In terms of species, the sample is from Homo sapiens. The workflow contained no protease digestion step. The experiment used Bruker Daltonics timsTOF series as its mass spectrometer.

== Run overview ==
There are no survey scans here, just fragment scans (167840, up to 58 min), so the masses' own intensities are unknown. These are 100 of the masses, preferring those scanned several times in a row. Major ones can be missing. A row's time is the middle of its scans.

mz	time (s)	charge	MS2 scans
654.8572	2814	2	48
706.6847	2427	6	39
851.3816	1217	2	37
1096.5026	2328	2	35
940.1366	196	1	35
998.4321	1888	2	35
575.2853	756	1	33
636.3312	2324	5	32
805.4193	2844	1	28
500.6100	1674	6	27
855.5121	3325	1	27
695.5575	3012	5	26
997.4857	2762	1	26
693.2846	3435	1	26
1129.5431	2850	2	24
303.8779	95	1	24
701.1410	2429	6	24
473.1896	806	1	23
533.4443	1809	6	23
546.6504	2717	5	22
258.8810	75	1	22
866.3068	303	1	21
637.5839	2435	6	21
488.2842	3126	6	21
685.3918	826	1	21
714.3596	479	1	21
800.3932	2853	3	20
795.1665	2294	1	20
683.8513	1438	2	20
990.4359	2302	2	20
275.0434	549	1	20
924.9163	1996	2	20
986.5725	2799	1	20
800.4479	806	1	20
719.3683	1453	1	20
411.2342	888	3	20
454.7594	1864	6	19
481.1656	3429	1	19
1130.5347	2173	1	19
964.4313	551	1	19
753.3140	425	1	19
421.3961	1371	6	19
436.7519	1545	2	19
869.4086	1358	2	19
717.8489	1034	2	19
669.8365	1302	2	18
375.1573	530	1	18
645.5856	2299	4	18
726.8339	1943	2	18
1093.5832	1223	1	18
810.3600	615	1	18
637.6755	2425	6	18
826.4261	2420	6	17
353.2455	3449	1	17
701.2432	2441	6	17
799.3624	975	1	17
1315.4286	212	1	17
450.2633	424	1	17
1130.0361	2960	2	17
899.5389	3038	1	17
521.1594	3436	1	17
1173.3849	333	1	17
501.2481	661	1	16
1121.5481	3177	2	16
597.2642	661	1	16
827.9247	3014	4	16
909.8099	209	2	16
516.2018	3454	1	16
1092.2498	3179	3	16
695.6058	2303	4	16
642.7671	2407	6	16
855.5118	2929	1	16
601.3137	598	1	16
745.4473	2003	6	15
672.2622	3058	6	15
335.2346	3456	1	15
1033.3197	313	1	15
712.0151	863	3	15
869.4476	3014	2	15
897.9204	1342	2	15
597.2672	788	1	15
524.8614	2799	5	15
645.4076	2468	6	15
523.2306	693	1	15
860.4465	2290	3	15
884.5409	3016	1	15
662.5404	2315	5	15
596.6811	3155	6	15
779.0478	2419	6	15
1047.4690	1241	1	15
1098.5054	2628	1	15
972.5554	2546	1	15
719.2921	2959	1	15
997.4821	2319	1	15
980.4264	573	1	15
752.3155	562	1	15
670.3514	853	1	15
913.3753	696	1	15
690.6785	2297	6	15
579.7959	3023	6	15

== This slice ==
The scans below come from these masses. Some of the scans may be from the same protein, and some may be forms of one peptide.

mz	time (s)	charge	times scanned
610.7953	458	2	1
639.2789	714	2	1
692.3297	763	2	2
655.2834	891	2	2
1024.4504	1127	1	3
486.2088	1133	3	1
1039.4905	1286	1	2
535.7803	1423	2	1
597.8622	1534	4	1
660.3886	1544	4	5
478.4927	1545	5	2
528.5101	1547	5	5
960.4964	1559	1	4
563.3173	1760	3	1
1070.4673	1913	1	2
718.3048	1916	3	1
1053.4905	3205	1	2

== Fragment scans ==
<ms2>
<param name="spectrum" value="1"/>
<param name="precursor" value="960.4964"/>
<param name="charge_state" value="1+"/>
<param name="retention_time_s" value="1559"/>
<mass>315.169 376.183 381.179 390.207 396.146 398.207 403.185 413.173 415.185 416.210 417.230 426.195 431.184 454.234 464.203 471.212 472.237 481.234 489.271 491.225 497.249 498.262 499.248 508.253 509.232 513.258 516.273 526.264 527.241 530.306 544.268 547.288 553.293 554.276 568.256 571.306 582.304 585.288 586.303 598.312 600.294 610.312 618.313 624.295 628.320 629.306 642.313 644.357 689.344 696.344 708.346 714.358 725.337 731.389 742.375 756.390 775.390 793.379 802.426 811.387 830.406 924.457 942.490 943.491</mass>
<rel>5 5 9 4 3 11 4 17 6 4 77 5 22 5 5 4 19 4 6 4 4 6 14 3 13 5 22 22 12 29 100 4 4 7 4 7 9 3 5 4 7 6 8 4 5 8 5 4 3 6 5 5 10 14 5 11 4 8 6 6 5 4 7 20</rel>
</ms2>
Peak identities:
m/z 417.230: y4+
m/z 530.306: y5+ +L
m/z 644.357: y6+ +N
m/z 731.389: y7+ +S
m/z 431.184: b4+
m/z 544.268: b5+ +L
m/z 742.375: b7+ +PT
m/z 714.358: y7-NH3+
m/z 413.173: b4-H2O+
m/z 526.264: b5-H2O+
m/z 527.241: b5-NH3+
m/z 624.295: b6-NH3+
m/z 725.337: b7-NH3+
m/z 811.387: b8-H2O+
m/z 403.185: a4+
m/z 516.273: a5+
m/z 942.490: parent-H2O+
m/z 315.169: SNL internal
Suggested sequence: TQSNLPTSL, probability 0.99

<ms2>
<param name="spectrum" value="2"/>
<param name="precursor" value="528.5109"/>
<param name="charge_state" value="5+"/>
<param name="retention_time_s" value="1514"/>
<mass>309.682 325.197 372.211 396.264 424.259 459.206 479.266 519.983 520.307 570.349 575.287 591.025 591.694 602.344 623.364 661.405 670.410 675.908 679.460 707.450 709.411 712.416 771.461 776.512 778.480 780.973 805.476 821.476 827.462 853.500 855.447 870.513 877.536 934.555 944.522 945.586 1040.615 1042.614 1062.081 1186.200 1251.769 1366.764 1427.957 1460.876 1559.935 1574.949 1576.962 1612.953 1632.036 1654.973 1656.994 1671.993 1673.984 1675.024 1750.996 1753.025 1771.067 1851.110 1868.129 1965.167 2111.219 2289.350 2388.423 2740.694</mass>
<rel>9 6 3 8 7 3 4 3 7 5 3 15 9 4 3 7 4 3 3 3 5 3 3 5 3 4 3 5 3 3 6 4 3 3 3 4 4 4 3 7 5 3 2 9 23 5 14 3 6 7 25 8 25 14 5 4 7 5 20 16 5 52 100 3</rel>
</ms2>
Peak identities:
m/z 870.513: y7+
m/z 570.349: y10++ +AVV
m/z 1576.962: y14+
m/z 1771.067: y16+ +PP
m/z 591.025: y16+++
m/z 1868.129: y17+ +P
m/z 934.555: y17++
m/z 1965.167: y18+ +P
m/z 2388.423: y22+
m/z 575.287: b5+
m/z 853.500: y7-NH3+
m/z 1559.935: y14-NH3+
m/z 1656.994: y15-NH3+
m/z 1753.025: y16-H2O+
m/z 1851.110: y17-NH3+
m/z 1186.200: y22-NH3++
m/z 1750.996: b17-H2O+
m/z 325.197: PAR internal
m/z 424.259: PARV internal
Suggested sequence: SYPARVPPPPPIARAVVPSKRQRV, probability 0.90

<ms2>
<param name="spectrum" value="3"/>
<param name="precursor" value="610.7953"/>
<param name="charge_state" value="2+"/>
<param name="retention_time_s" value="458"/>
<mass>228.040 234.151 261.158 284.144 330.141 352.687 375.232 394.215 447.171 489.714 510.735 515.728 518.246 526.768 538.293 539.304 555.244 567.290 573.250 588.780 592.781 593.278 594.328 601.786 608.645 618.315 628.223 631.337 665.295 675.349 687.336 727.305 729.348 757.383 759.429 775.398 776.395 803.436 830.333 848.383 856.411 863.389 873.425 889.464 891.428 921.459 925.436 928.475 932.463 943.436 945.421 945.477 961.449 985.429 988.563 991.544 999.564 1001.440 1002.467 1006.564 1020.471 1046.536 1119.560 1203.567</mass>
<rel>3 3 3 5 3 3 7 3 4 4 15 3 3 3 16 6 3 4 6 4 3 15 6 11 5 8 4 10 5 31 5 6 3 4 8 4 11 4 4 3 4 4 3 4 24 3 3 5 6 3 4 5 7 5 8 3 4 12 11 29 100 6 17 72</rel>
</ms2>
Peak identities:
m/z 375.232: y3+ +VTR
m/z 538.293: y4+ +Y
m/z 675.349: y5+ +H
m/z 776.395: y6+ +T
m/z 891.428: y7+ +D
m/z 1020.471: y8+ +E
m/z 510.735: y8++
m/z 945.421: b8+
m/z 873.425: y7-H2O+
m/z 1002.467: y8-H2O+
m/z 601.786: parent-H2O++
m/z 539.304: y4+ M+1
Suggested sequence: TVEDTHYVTR, probability 0.99

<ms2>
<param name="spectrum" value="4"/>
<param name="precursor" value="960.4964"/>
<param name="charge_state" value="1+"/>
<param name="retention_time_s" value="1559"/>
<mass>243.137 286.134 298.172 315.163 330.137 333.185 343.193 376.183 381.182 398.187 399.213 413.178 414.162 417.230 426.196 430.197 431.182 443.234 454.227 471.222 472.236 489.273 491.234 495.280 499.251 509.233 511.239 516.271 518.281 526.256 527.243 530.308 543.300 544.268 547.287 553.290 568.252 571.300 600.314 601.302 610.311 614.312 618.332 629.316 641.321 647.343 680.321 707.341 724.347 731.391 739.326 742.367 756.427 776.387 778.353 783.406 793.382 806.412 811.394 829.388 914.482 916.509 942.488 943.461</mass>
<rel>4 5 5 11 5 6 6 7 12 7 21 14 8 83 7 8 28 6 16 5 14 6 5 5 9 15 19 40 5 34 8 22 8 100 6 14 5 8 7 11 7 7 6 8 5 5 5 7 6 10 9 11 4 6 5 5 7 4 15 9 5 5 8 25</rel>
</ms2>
Same precursor as scan 1 and at about the same time. The peaks in common include scan 1's b4+, b5+, b7+, y4+, y5+ and y7+.
Peak identities:
m/z 417.230: y4+
m/z 530.308: y5+ +L
m/z 731.391: y7+ +SN
m/z 431.182: b4+
m/z 544.268: b5+ +L
m/z 641.321: b6+ +P
m/z 742.367: b7+ +T
m/z 829.388: b8+ +S
m/z 399.213: y4-H2O+
m/z 413.178: b4-H2O+
m/z 414.162: b4-NH3+
m/z 526.256: b5-H2O+
m/z 527.243: b5-NH3+
m/z 724.347: b7-H2O+
m/z 811.394: b8-H2O+
m/z 516.271: a5+
m/z 942.488: parent-H2O+
m/z 943.461: parent-NH3+
m/z 286.134: PTS internal
m/z 315.163: SNL internal
m/z 330.137: QSN internal
Suggested sequence: TQSNLPTSL, probability 0.99

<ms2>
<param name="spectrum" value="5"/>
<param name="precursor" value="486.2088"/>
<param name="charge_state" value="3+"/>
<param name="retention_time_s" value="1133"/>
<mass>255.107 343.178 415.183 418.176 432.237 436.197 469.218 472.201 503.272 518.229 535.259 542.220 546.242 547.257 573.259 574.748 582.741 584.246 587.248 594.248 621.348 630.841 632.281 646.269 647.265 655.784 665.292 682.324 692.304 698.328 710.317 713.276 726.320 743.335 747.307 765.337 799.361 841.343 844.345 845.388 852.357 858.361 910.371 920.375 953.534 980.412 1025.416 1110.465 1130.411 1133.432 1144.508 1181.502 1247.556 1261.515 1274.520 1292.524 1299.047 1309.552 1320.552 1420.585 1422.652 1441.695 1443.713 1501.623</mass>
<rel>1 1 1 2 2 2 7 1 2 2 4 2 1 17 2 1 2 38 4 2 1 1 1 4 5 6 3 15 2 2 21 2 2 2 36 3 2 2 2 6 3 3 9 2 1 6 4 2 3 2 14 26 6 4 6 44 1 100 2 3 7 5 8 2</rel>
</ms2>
Peak identities:
m/z 469.218: y3+ +RMY
m/z 584.246: y4+ +D
m/z 747.307: y5+ +Y
m/z 910.371: y6+ +Y
m/z 1181.502: y8+ +RD
m/z 1309.552: y9+ +Q
m/z 432.237: b3+ +FQR
m/z 547.257: b4+ +D
m/z 710.317: b5+ +Y
m/z 1144.508: b8+ +YDR
m/z 582.741: y8-NH3++
m/z 1292.524: y9-NH3+
m/z 646.269: y9-H2O++
m/z 692.304: b5-H2O+
m/z 682.324: a5+
Suggested sequence: FQRDYYDRMY, probability 0.99

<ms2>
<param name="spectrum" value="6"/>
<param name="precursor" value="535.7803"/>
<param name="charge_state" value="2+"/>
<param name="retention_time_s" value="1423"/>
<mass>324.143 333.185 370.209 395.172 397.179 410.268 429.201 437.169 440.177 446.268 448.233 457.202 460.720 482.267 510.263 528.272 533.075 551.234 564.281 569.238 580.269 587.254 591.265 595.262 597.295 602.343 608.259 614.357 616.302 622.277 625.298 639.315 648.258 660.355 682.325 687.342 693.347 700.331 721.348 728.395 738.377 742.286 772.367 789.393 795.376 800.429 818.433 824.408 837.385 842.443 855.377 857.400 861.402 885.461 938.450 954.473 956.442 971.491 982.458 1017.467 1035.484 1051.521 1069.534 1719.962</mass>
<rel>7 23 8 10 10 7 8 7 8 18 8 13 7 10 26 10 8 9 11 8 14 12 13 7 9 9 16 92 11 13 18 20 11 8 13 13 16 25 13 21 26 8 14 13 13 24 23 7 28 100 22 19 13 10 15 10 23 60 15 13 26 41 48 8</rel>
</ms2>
Peak identities:
m/z 333.185: y2+ +KW
m/z 446.268: y3+ +I
m/z 614.357: y5+ +PA
m/z 728.395: y6+ +N
m/z 842.443: y7+ +N
m/z 971.491: y8+ +E
m/z 457.202: b4+
m/z 625.298: b6+ +PA
m/z 738.377: b7+ +I
m/z 954.473: y8-NH3+
m/z 440.177: b4-NH3+
m/z 608.259: b6-NH3+
m/z 721.348: b7-NH3+
m/z 429.201: a4+
m/z 597.295: a6+
m/z 397.179: NNPA internal
m/z 410.268: PAIK internal
Suggested sequence: VENNPAIKW, probability 0.99

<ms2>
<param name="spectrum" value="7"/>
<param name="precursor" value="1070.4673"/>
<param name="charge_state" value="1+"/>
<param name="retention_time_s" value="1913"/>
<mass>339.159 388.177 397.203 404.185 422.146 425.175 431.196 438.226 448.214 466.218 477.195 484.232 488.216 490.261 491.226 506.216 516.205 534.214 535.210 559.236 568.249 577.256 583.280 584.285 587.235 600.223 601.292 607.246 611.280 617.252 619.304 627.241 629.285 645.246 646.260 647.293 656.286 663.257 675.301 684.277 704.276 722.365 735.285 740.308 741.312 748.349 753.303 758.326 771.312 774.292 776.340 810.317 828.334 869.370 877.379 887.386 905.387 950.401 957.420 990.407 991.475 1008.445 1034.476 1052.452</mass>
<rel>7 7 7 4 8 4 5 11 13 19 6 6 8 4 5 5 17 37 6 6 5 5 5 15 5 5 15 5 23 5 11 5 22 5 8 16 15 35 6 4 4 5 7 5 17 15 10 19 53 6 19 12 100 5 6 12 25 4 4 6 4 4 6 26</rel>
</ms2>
Peak identities:
m/z 587.235: y4+
m/z 771.312: y6+ +PS
m/z 828.334: y7+ +G
m/z 397.203: b4+
m/z 484.232: b5+ +S
m/z 647.293: b6+ +Y
m/z 776.340: b7+ +E
m/z 905.387: b8+ +E
m/z 753.303: y6-H2O+
m/z 810.317: y7-H2O+
m/z 466.218: b5-H2O+
m/z 629.285: b6-H2O+
m/z 758.326: b7-H2O+
m/z 887.386: b8-H2O+
m/z 619.304: a6+
m/z 748.349: a7+
m/z 877.379: a8+
m/z 1052.452: parent-H2O+
m/z 422.146: YEE internal
m/z 477.195: PSYE internal
Suggested sequence: EIGPSYEEF, probability 0.99

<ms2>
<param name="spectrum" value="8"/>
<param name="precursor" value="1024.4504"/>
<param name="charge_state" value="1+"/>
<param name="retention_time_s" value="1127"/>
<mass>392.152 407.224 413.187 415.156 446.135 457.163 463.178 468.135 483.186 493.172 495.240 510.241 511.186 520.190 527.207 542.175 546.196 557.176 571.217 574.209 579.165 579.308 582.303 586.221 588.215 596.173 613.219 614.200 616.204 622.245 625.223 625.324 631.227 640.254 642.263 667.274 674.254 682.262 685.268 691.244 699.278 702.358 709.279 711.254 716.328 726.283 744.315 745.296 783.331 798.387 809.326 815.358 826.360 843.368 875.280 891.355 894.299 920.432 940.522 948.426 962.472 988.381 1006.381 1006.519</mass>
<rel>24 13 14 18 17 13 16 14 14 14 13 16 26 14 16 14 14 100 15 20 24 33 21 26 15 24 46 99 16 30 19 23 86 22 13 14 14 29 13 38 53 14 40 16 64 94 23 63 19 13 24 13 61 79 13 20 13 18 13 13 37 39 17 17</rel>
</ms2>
Peak identities:
m/z 579.308: y5+
m/z 446.135: b4+
m/z 574.209: b5+ +Q
m/z 631.227: b6+ +G
m/z 744.315: b7+ +I
m/z 843.368: b8+ +V
m/z 557.176: b5-NH3+
m/z 613.219: b6-H2O+
m/z 614.200: b6-NH3+
m/z 726.283: b7-H2O+
m/z 826.360: b8-NH3+
m/z 415.156: DNQG internal
Suggested sequence: SEDNQGIVY, probability 0.99

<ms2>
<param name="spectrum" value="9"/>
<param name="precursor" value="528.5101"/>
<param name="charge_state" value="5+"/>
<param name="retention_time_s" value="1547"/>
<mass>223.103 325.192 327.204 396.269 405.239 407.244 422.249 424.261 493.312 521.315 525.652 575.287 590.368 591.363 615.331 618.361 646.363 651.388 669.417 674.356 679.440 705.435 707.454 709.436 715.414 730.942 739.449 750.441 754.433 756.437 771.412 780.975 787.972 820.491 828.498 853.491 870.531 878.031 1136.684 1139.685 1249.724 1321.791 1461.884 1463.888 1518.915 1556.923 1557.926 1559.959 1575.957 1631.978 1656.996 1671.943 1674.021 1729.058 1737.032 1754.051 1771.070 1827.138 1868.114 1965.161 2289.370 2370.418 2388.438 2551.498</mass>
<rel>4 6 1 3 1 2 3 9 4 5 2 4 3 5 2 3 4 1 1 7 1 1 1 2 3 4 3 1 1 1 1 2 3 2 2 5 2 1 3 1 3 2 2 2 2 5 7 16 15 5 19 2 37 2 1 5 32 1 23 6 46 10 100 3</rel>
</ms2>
Same precursor as scan 2. The peaks in common include that scan's b5+, y7+, y16+, y17+, y18+ and y22+.
Peak identities:
m/z 870.531: y7+
m/z 1139.685: y10+ +AVV
m/z 1674.021: y15+
m/z 1771.070: y16+ +P
m/z 1868.114: y17+ +P
m/z 1965.161: y18+ +P
m/z 2388.438: y22+
m/z 2551.498: y23+ +Y
m/z 575.287: b5+
m/z 674.356: b6+ +V
m/z 771.412: b7+ +P
m/z 750.441: b14++
m/z 669.417: y5-NH3+
m/z 756.437: y6-NH3+
m/z 853.491: y7-NH3+
m/z 1461.884: y13-H2O+
m/z 1559.959: y14-NH3+
m/z 1656.996: y15-NH3+
m/z 828.498: y15-H2O++
m/z 1754.051: y16-NH3+
m/z 2370.418: y22-H2O+
m/z 223.103: a2+
m/z 646.363: a6+
m/z 325.192: PAR internal
m/z 424.261: PARV internal
m/z 521.315: PARVP internal
m/z 618.361: PARVPP internal
Suggested sequence: SYPARVPPPPPIARAVVPSKRQRV, probability 0.90

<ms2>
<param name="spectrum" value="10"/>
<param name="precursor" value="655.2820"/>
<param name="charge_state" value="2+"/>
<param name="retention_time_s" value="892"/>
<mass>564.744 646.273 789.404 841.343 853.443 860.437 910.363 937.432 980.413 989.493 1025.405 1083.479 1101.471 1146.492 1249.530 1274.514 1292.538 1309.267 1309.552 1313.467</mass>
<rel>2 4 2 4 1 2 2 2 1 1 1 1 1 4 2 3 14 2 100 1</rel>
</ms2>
Peak identities:
m/z 910.363: y6+
m/z 1025.405: y7+ +D
m/z 841.343: b6+
m/z 564.744: b8++ +RM
m/z 980.413: b7-NH3+
m/z 646.273: parent-H2O++
m/z 1309.552: parent+
Suggested sequence: QRDYYDRMY, probability 0.90

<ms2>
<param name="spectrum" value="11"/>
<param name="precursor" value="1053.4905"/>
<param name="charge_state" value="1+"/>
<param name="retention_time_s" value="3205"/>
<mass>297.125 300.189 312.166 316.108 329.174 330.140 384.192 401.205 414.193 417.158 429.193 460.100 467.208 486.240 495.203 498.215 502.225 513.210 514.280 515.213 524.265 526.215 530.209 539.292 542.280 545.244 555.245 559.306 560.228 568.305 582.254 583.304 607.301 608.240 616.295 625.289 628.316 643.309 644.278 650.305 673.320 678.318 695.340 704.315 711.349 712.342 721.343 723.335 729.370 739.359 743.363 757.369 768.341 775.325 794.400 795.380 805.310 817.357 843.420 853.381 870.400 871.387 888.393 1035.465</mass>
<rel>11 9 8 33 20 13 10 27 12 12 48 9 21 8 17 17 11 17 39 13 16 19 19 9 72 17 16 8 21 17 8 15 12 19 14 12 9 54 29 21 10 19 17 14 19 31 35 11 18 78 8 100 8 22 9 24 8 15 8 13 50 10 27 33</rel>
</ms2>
Peak identities:
m/z 297.125: y2+ +MF
m/z 625.289: y5+ +LNT
m/z 853.381: y7+ +DI
m/z 316.108: b3+ +AED
m/z 429.193: b4+ +I
m/z 542.280: b5+ +L
m/z 757.369: b7+ +NT
m/z 888.393: b8+ +M
m/z 495.203: y4-NH3+
m/z 607.301: y5-H2O+
m/z 721.343: y6-NH3+
m/z 524.265: b5-H2O+
m/z 739.359: b7-H2O+
m/z 870.400: b8-H2O+
m/z 871.387: b8-NH3+
m/z 514.280: a5+
m/z 729.370: a7+
m/z 1035.465: parent-H2O+
m/z 329.174: LNT internal
Suggested sequence: AEDILNTMF, probability 0.99

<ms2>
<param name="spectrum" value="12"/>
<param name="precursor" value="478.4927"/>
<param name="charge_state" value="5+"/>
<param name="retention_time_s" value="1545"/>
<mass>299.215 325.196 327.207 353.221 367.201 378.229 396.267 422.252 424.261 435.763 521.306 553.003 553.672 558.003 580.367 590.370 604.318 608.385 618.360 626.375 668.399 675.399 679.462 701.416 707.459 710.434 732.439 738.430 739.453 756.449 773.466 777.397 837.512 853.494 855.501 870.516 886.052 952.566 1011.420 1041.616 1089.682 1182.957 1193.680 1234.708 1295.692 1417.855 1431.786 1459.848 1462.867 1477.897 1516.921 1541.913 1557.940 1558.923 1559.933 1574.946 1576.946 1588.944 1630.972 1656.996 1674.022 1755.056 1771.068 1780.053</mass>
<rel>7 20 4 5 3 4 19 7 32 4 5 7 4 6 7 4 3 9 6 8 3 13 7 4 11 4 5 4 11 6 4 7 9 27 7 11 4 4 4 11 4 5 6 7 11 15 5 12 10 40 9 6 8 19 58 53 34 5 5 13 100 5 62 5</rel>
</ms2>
Relative to scan 9, this peptide measures about 250.09 Da lighter. Shared peaks include scan 9's y7+, y15+ and y16+. Moved by the same mass: scan 9's b5+ to 325.196 (b3+ here), b6+ to 424.261 (b4+ here).
Peak identities:
m/z 773.466: y6+
m/z 870.516: y7+ +P
m/z 435.763: y7++
m/z 1576.946: y14+
m/z 1674.022: y15+ +P
m/z 837.512: y15++
m/z 1771.068: y16+ +P
m/z 886.052: y16++
m/z 325.196: b3+ +PAR
m/z 424.261: b4+ +V
m/z 521.306: b5+ +P
m/z 618.360: b6+ +P
m/z 710.434: b14++
m/z 756.449: y6-NH3+
m/z 378.229: y6-H2O++
m/z 853.494: y7-NH3+
m/z 952.566: y8-NH3+
m/z 675.399: y12-NH3++
m/z 1462.867: y13-NH3+
m/z 1558.923: y14-H2O+
m/z 1559.933: y14-NH3+
m/z 1656.996: y15-NH3+
m/z 701.416: b14-H2O++
m/z 396.267: a4+
m/z 590.370: a6+
m/z 327.207: ARV internal
m/z 353.221: RVP internal
m/z 608.385: PIARAV internal
Suggested sequence: PARVPPPPPIARAVVPSKRQRV, probability 0.90

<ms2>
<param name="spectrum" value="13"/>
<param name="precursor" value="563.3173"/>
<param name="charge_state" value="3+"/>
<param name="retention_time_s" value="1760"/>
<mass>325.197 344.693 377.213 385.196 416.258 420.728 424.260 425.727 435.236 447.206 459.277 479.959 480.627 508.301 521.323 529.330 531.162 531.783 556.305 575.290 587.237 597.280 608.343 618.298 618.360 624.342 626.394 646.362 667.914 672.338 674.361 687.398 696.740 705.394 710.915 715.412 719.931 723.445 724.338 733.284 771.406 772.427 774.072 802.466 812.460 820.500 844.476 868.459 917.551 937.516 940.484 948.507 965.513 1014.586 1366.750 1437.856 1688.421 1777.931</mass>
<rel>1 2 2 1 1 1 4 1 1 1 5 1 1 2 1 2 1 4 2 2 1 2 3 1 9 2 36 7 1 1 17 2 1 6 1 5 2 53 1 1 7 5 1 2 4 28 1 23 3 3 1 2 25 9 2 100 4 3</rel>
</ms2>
Relative to scan 9, the neutral mass is about 950.58 Da lighter. The peaks in common include scan 9's b5+, b6+ and b7+. Moved by the same mass: scan 9's y15+ to 723.445 (y7+ here), y16+ to 820.500 (y8+ here), y17+ to 917.551 (y9+ here), y18+ to 1014.586 (y10+ here), y22+ to 1437.856 (y14+ here).
Peak identities:
m/z 416.258: y4+
m/z 626.394: y6+ +PI
m/z 723.445: y7+ +P
m/z 820.500: y8+ +P
m/z 917.551: y9+ +P
m/z 459.277: y9++
m/z 1014.586: y10+ +P
m/z 1437.856: y14+
m/z 479.959: y14+++
m/z 575.290: b5+
m/z 674.361: b6+ +V
m/z 771.406: b7+ +P
m/z 868.459: b8+ +P
m/z 965.513: b9+ +P
m/z 531.783: b10++ +P
m/z 710.915: y14-NH3++
m/z 425.727: b8-H2O++
m/z 646.362: a6+
m/z 937.516: a9+
m/z 844.476: parent++
m/z 325.197: PAR internal
m/z 424.260: PARV internal
m/z 521.323: PARVP internal
m/z 618.360: PARVPP internal
Suggested sequence: SYPARVPPPPPIARAV, probability 0.99

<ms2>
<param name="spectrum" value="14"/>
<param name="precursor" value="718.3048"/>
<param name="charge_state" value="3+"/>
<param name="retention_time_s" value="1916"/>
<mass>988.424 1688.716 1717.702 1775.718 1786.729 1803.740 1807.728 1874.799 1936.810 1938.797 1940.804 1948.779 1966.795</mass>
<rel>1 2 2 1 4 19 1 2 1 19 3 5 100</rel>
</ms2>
Peak identities:
m/z 1874.799: y14+
m/z 988.424: b7+
m/z 1803.740: b13+
m/z 1966.795: b14+ +Y
m/z 1786.729: b13-NH3+
m/z 1948.779: b14-H2O+
m/z 1938.797: a14+
Suggested sequence: YDFQRDYYDRMYSYPA, probability 0.90

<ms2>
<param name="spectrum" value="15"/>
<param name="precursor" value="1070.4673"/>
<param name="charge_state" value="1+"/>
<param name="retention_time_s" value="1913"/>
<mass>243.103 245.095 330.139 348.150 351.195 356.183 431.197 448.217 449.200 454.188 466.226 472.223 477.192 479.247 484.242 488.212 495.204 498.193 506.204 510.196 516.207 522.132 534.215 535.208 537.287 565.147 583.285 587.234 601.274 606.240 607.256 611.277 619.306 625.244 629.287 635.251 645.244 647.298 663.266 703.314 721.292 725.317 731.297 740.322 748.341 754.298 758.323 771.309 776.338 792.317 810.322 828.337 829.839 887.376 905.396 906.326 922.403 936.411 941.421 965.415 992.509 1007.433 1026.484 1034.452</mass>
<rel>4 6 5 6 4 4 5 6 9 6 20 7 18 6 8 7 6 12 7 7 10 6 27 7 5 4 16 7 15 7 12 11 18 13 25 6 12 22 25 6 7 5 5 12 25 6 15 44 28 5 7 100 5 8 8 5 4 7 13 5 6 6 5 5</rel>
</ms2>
Same precursor as scan 7 and at about the same time. The peaks in common include that scan's b5+, b6+, b7+, b8+, y4+, y6+ and y7+.
Peak identities:
m/z 587.234: y4+
m/z 771.309: y6+ +PS
m/z 828.337: y7+ +G
m/z 941.421: y8+ +I
m/z 484.242: b5+
m/z 647.298: b6+ +Y
m/z 776.338: b7+ +E
m/z 905.396: b8+ +E
m/z 810.322: y7-H2O+
m/z 466.226: b5-H2O+
m/z 629.287: b6-H2O+
m/z 758.323: b7-H2O+
m/z 887.376: b8-H2O+
m/z 619.306: a6+
m/z 748.341: a7+
m/z 330.139: PSY-H2O internal
m/z 348.150: PSY internal
m/z 477.192: PSYE internal
m/z 606.240: PSYEE internal
Suggested sequence: EIGPSYEEF, probability 0.99

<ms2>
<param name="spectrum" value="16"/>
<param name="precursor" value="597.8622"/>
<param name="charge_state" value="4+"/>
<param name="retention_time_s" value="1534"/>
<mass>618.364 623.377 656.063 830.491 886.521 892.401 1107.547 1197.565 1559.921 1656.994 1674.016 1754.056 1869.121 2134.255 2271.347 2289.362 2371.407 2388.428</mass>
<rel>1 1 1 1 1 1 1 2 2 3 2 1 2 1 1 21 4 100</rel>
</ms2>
Peak identities:
m/z 1674.016: y15+
m/z 623.377: y17+++ +PP
m/z 618.364: b6+
m/z 2271.347: b21+
m/z 1559.921: y14-NH3+
m/z 1656.994: y15-NH3+
m/z 1754.056: y16-NH3+
m/z 2388.428: parent+
Suggested sequence: PARVPPPPPIARAVVPSKRQRV, probability 0.60

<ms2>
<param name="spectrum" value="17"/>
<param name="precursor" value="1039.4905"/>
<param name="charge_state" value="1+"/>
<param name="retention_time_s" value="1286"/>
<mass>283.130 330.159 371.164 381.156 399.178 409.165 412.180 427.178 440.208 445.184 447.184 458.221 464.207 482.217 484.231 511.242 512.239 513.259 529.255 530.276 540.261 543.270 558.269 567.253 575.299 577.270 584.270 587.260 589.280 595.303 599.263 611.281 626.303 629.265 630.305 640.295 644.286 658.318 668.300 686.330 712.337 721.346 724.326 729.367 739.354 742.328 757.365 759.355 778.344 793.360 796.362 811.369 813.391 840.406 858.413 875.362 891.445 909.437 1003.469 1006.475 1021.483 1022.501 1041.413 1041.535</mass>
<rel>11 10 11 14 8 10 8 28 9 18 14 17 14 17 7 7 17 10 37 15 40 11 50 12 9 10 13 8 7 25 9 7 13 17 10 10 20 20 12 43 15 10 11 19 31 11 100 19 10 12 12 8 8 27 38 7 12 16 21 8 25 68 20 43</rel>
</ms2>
Peak identities:
m/z 283.130: y2+ +TY
m/z 482.217: y4+ +QA
m/z 595.303: y5+ +L
m/z 724.326: y6+ +E
m/z 811.369: y7+ +S
m/z 445.184: b4+
m/z 558.269: b5+ +L
m/z 686.330: b6+ +Q
m/z 757.365: b7+ +A
m/z 858.413: b8+ +T
m/z 464.207: y4-H2O+
m/z 793.360: y7-H2O+
m/z 427.178: b4-H2O+
m/z 540.261: b5-H2O+
m/z 668.300: b6-H2O+
m/z 739.354: b7-H2O+
m/z 840.406: b8-H2O+
m/z 530.276: a5+
m/z 729.367: a7+
m/z 1021.483: parent-H2O+
m/z 330.159: SEL internal
m/z 458.221: SELQ internal
Suggested sequence: EVSELQATY, probability 0.99

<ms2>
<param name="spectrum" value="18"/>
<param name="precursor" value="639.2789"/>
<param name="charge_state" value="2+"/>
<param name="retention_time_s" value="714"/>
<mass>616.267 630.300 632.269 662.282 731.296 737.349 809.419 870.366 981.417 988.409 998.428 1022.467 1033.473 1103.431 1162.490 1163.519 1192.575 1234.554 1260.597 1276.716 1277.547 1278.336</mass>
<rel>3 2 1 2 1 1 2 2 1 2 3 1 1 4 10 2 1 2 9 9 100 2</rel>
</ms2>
Peak identities:
m/z 616.267: y4+
m/z 731.296: y5+ +D
m/z 662.282: b5+
m/z 988.409: b7+ +YY
m/z 1103.431: b8+ +D
m/z 870.366: y6-NH3+
m/z 998.428: y7-NH3+
m/z 1277.547: parent+
Suggested sequence: DFQRDYYDR, probability 0.99

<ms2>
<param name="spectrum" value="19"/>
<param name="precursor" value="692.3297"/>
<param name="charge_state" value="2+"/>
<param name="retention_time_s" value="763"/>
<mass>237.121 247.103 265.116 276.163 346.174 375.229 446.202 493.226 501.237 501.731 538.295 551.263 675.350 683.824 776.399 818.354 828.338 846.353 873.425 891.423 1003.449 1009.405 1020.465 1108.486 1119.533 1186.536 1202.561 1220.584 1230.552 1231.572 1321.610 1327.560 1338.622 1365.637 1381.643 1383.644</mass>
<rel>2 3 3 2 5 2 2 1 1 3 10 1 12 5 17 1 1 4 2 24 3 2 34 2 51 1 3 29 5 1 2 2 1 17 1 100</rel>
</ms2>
Against scan 3, the neutral mass is about 163.07 Da heavier. Recurring here: scan 3's y3+, y4+, y5+, y6+, y7+ and y8+. Moved by the same mass: scan 3's b8+ to 1108.486 (b9+ here).
Peak identities:
m/z 276.163: y2+ +TR
m/z 375.229: y3+ +V
m/z 538.295: y4+ +Y
m/z 675.350: y5+ +H
m/z 776.399: y6+ +T
m/z 891.423: y7+ +D
m/z 1020.465: y8+ +E
m/z 1119.533: y9+ +V
m/z 1220.584: y10+ +T
m/z 265.116: b2+ +YT
m/z 493.226: b4+ +VE
m/z 846.353: b7+ +DTH
m/z 1009.405: b8+ +Y
m/z 1108.486: b9+ +V
m/z 873.425: y7-H2O+
m/z 1003.449: y8-NH3+
m/z 501.731: y8-H2O++
m/z 551.263: y9-H2O++
m/z 1202.561: y10-H2O+
m/z 247.103: b2-H2O+
m/z 346.174: b3-H2O+
m/z 828.338: b7-H2O+
m/z 237.121: a2+
m/z 818.354: a7+
m/z 1383.644: parent+
m/z 501.237: THYV internal
Suggested sequence: YTVEDTHYVTR, probability 0.99

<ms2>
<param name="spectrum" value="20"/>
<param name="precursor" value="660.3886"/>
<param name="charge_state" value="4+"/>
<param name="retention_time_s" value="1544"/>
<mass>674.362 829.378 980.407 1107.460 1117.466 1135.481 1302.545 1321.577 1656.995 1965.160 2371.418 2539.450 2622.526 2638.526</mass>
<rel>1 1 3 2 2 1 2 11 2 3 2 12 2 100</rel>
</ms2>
Peak identities:
m/z 1965.160: y18+
m/z 674.362: b6+
m/z 1656.995: y15-NH3+
m/z 2371.418: y22-NH3+
m/z 2638.526: parent+
Suggested sequence: SYPARVPPPPPIARAVVPSKRQRV, probability 0.60
Probable second peptide in the scan: DVYDCRVEHW [z=2] - y6+ 829.378, b8+ 980.407, y8+ 1107.460, b9+ 1117.466

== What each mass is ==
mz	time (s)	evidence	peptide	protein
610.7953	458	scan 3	TVEDTHYVTR	FLII
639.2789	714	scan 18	DFQRDYYDR	HNRNPC
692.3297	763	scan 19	YTVEDTHYVTR	FLII
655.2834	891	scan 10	QRDYYDRMY	HNRNPC
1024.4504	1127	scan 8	SEDNQGIVY	FLII
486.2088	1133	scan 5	FQRDYYDRMY	HNRNPC
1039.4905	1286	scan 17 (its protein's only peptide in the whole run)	EVSELQATY	TRIP4 (rests on one peptide)
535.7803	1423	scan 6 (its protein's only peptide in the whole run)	VENNPAIKW	ANKIB1 (rests on one peptide)
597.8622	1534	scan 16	PARVPPPPPIARAVVPSKRQRV (uncertain)	HNRNPC, if the peptide is right
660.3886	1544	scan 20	SYPARVPPPPPIARAVVPSKRQRV (uncertain)	HNRNPC, if the peptide is right
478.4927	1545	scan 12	PARVPPPPPIARAVVPSKRQRV	HNRNPC
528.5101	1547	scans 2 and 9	SYPARVPPPPPIARAVVPSKRQRV	HNRNPC
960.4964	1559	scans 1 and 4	TQSNLPTSL	FLII
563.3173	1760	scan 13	SYPARVPPPPPIARAV	HNRNPC
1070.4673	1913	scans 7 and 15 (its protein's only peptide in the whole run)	EIGPSYEEF	CENATAC (rests on one peptide)
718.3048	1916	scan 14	YDFQRDYYDRMYSYPA	HNRNPC
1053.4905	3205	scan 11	AEDILNTMF	FLII

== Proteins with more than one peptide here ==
- Scans 1, 3, 4, 8, 11 and 19: 5 peptides of Protein flightless-1 homolog (FLII, Q13045). These scans cover residues 211-219, 610-620, 1094-1102 and 1117-1125 of its 1269 residues.
- Scans 2, 5, 9, 10, 12, 13, 14 and 18: 7 peptides of Heterogeneous nuclear ribonucleoproteins C1/C2 (HNRNPC, P07910). These scans cover residues 126-161 of its 306 residues. Scans 16 and 20 may belong here too.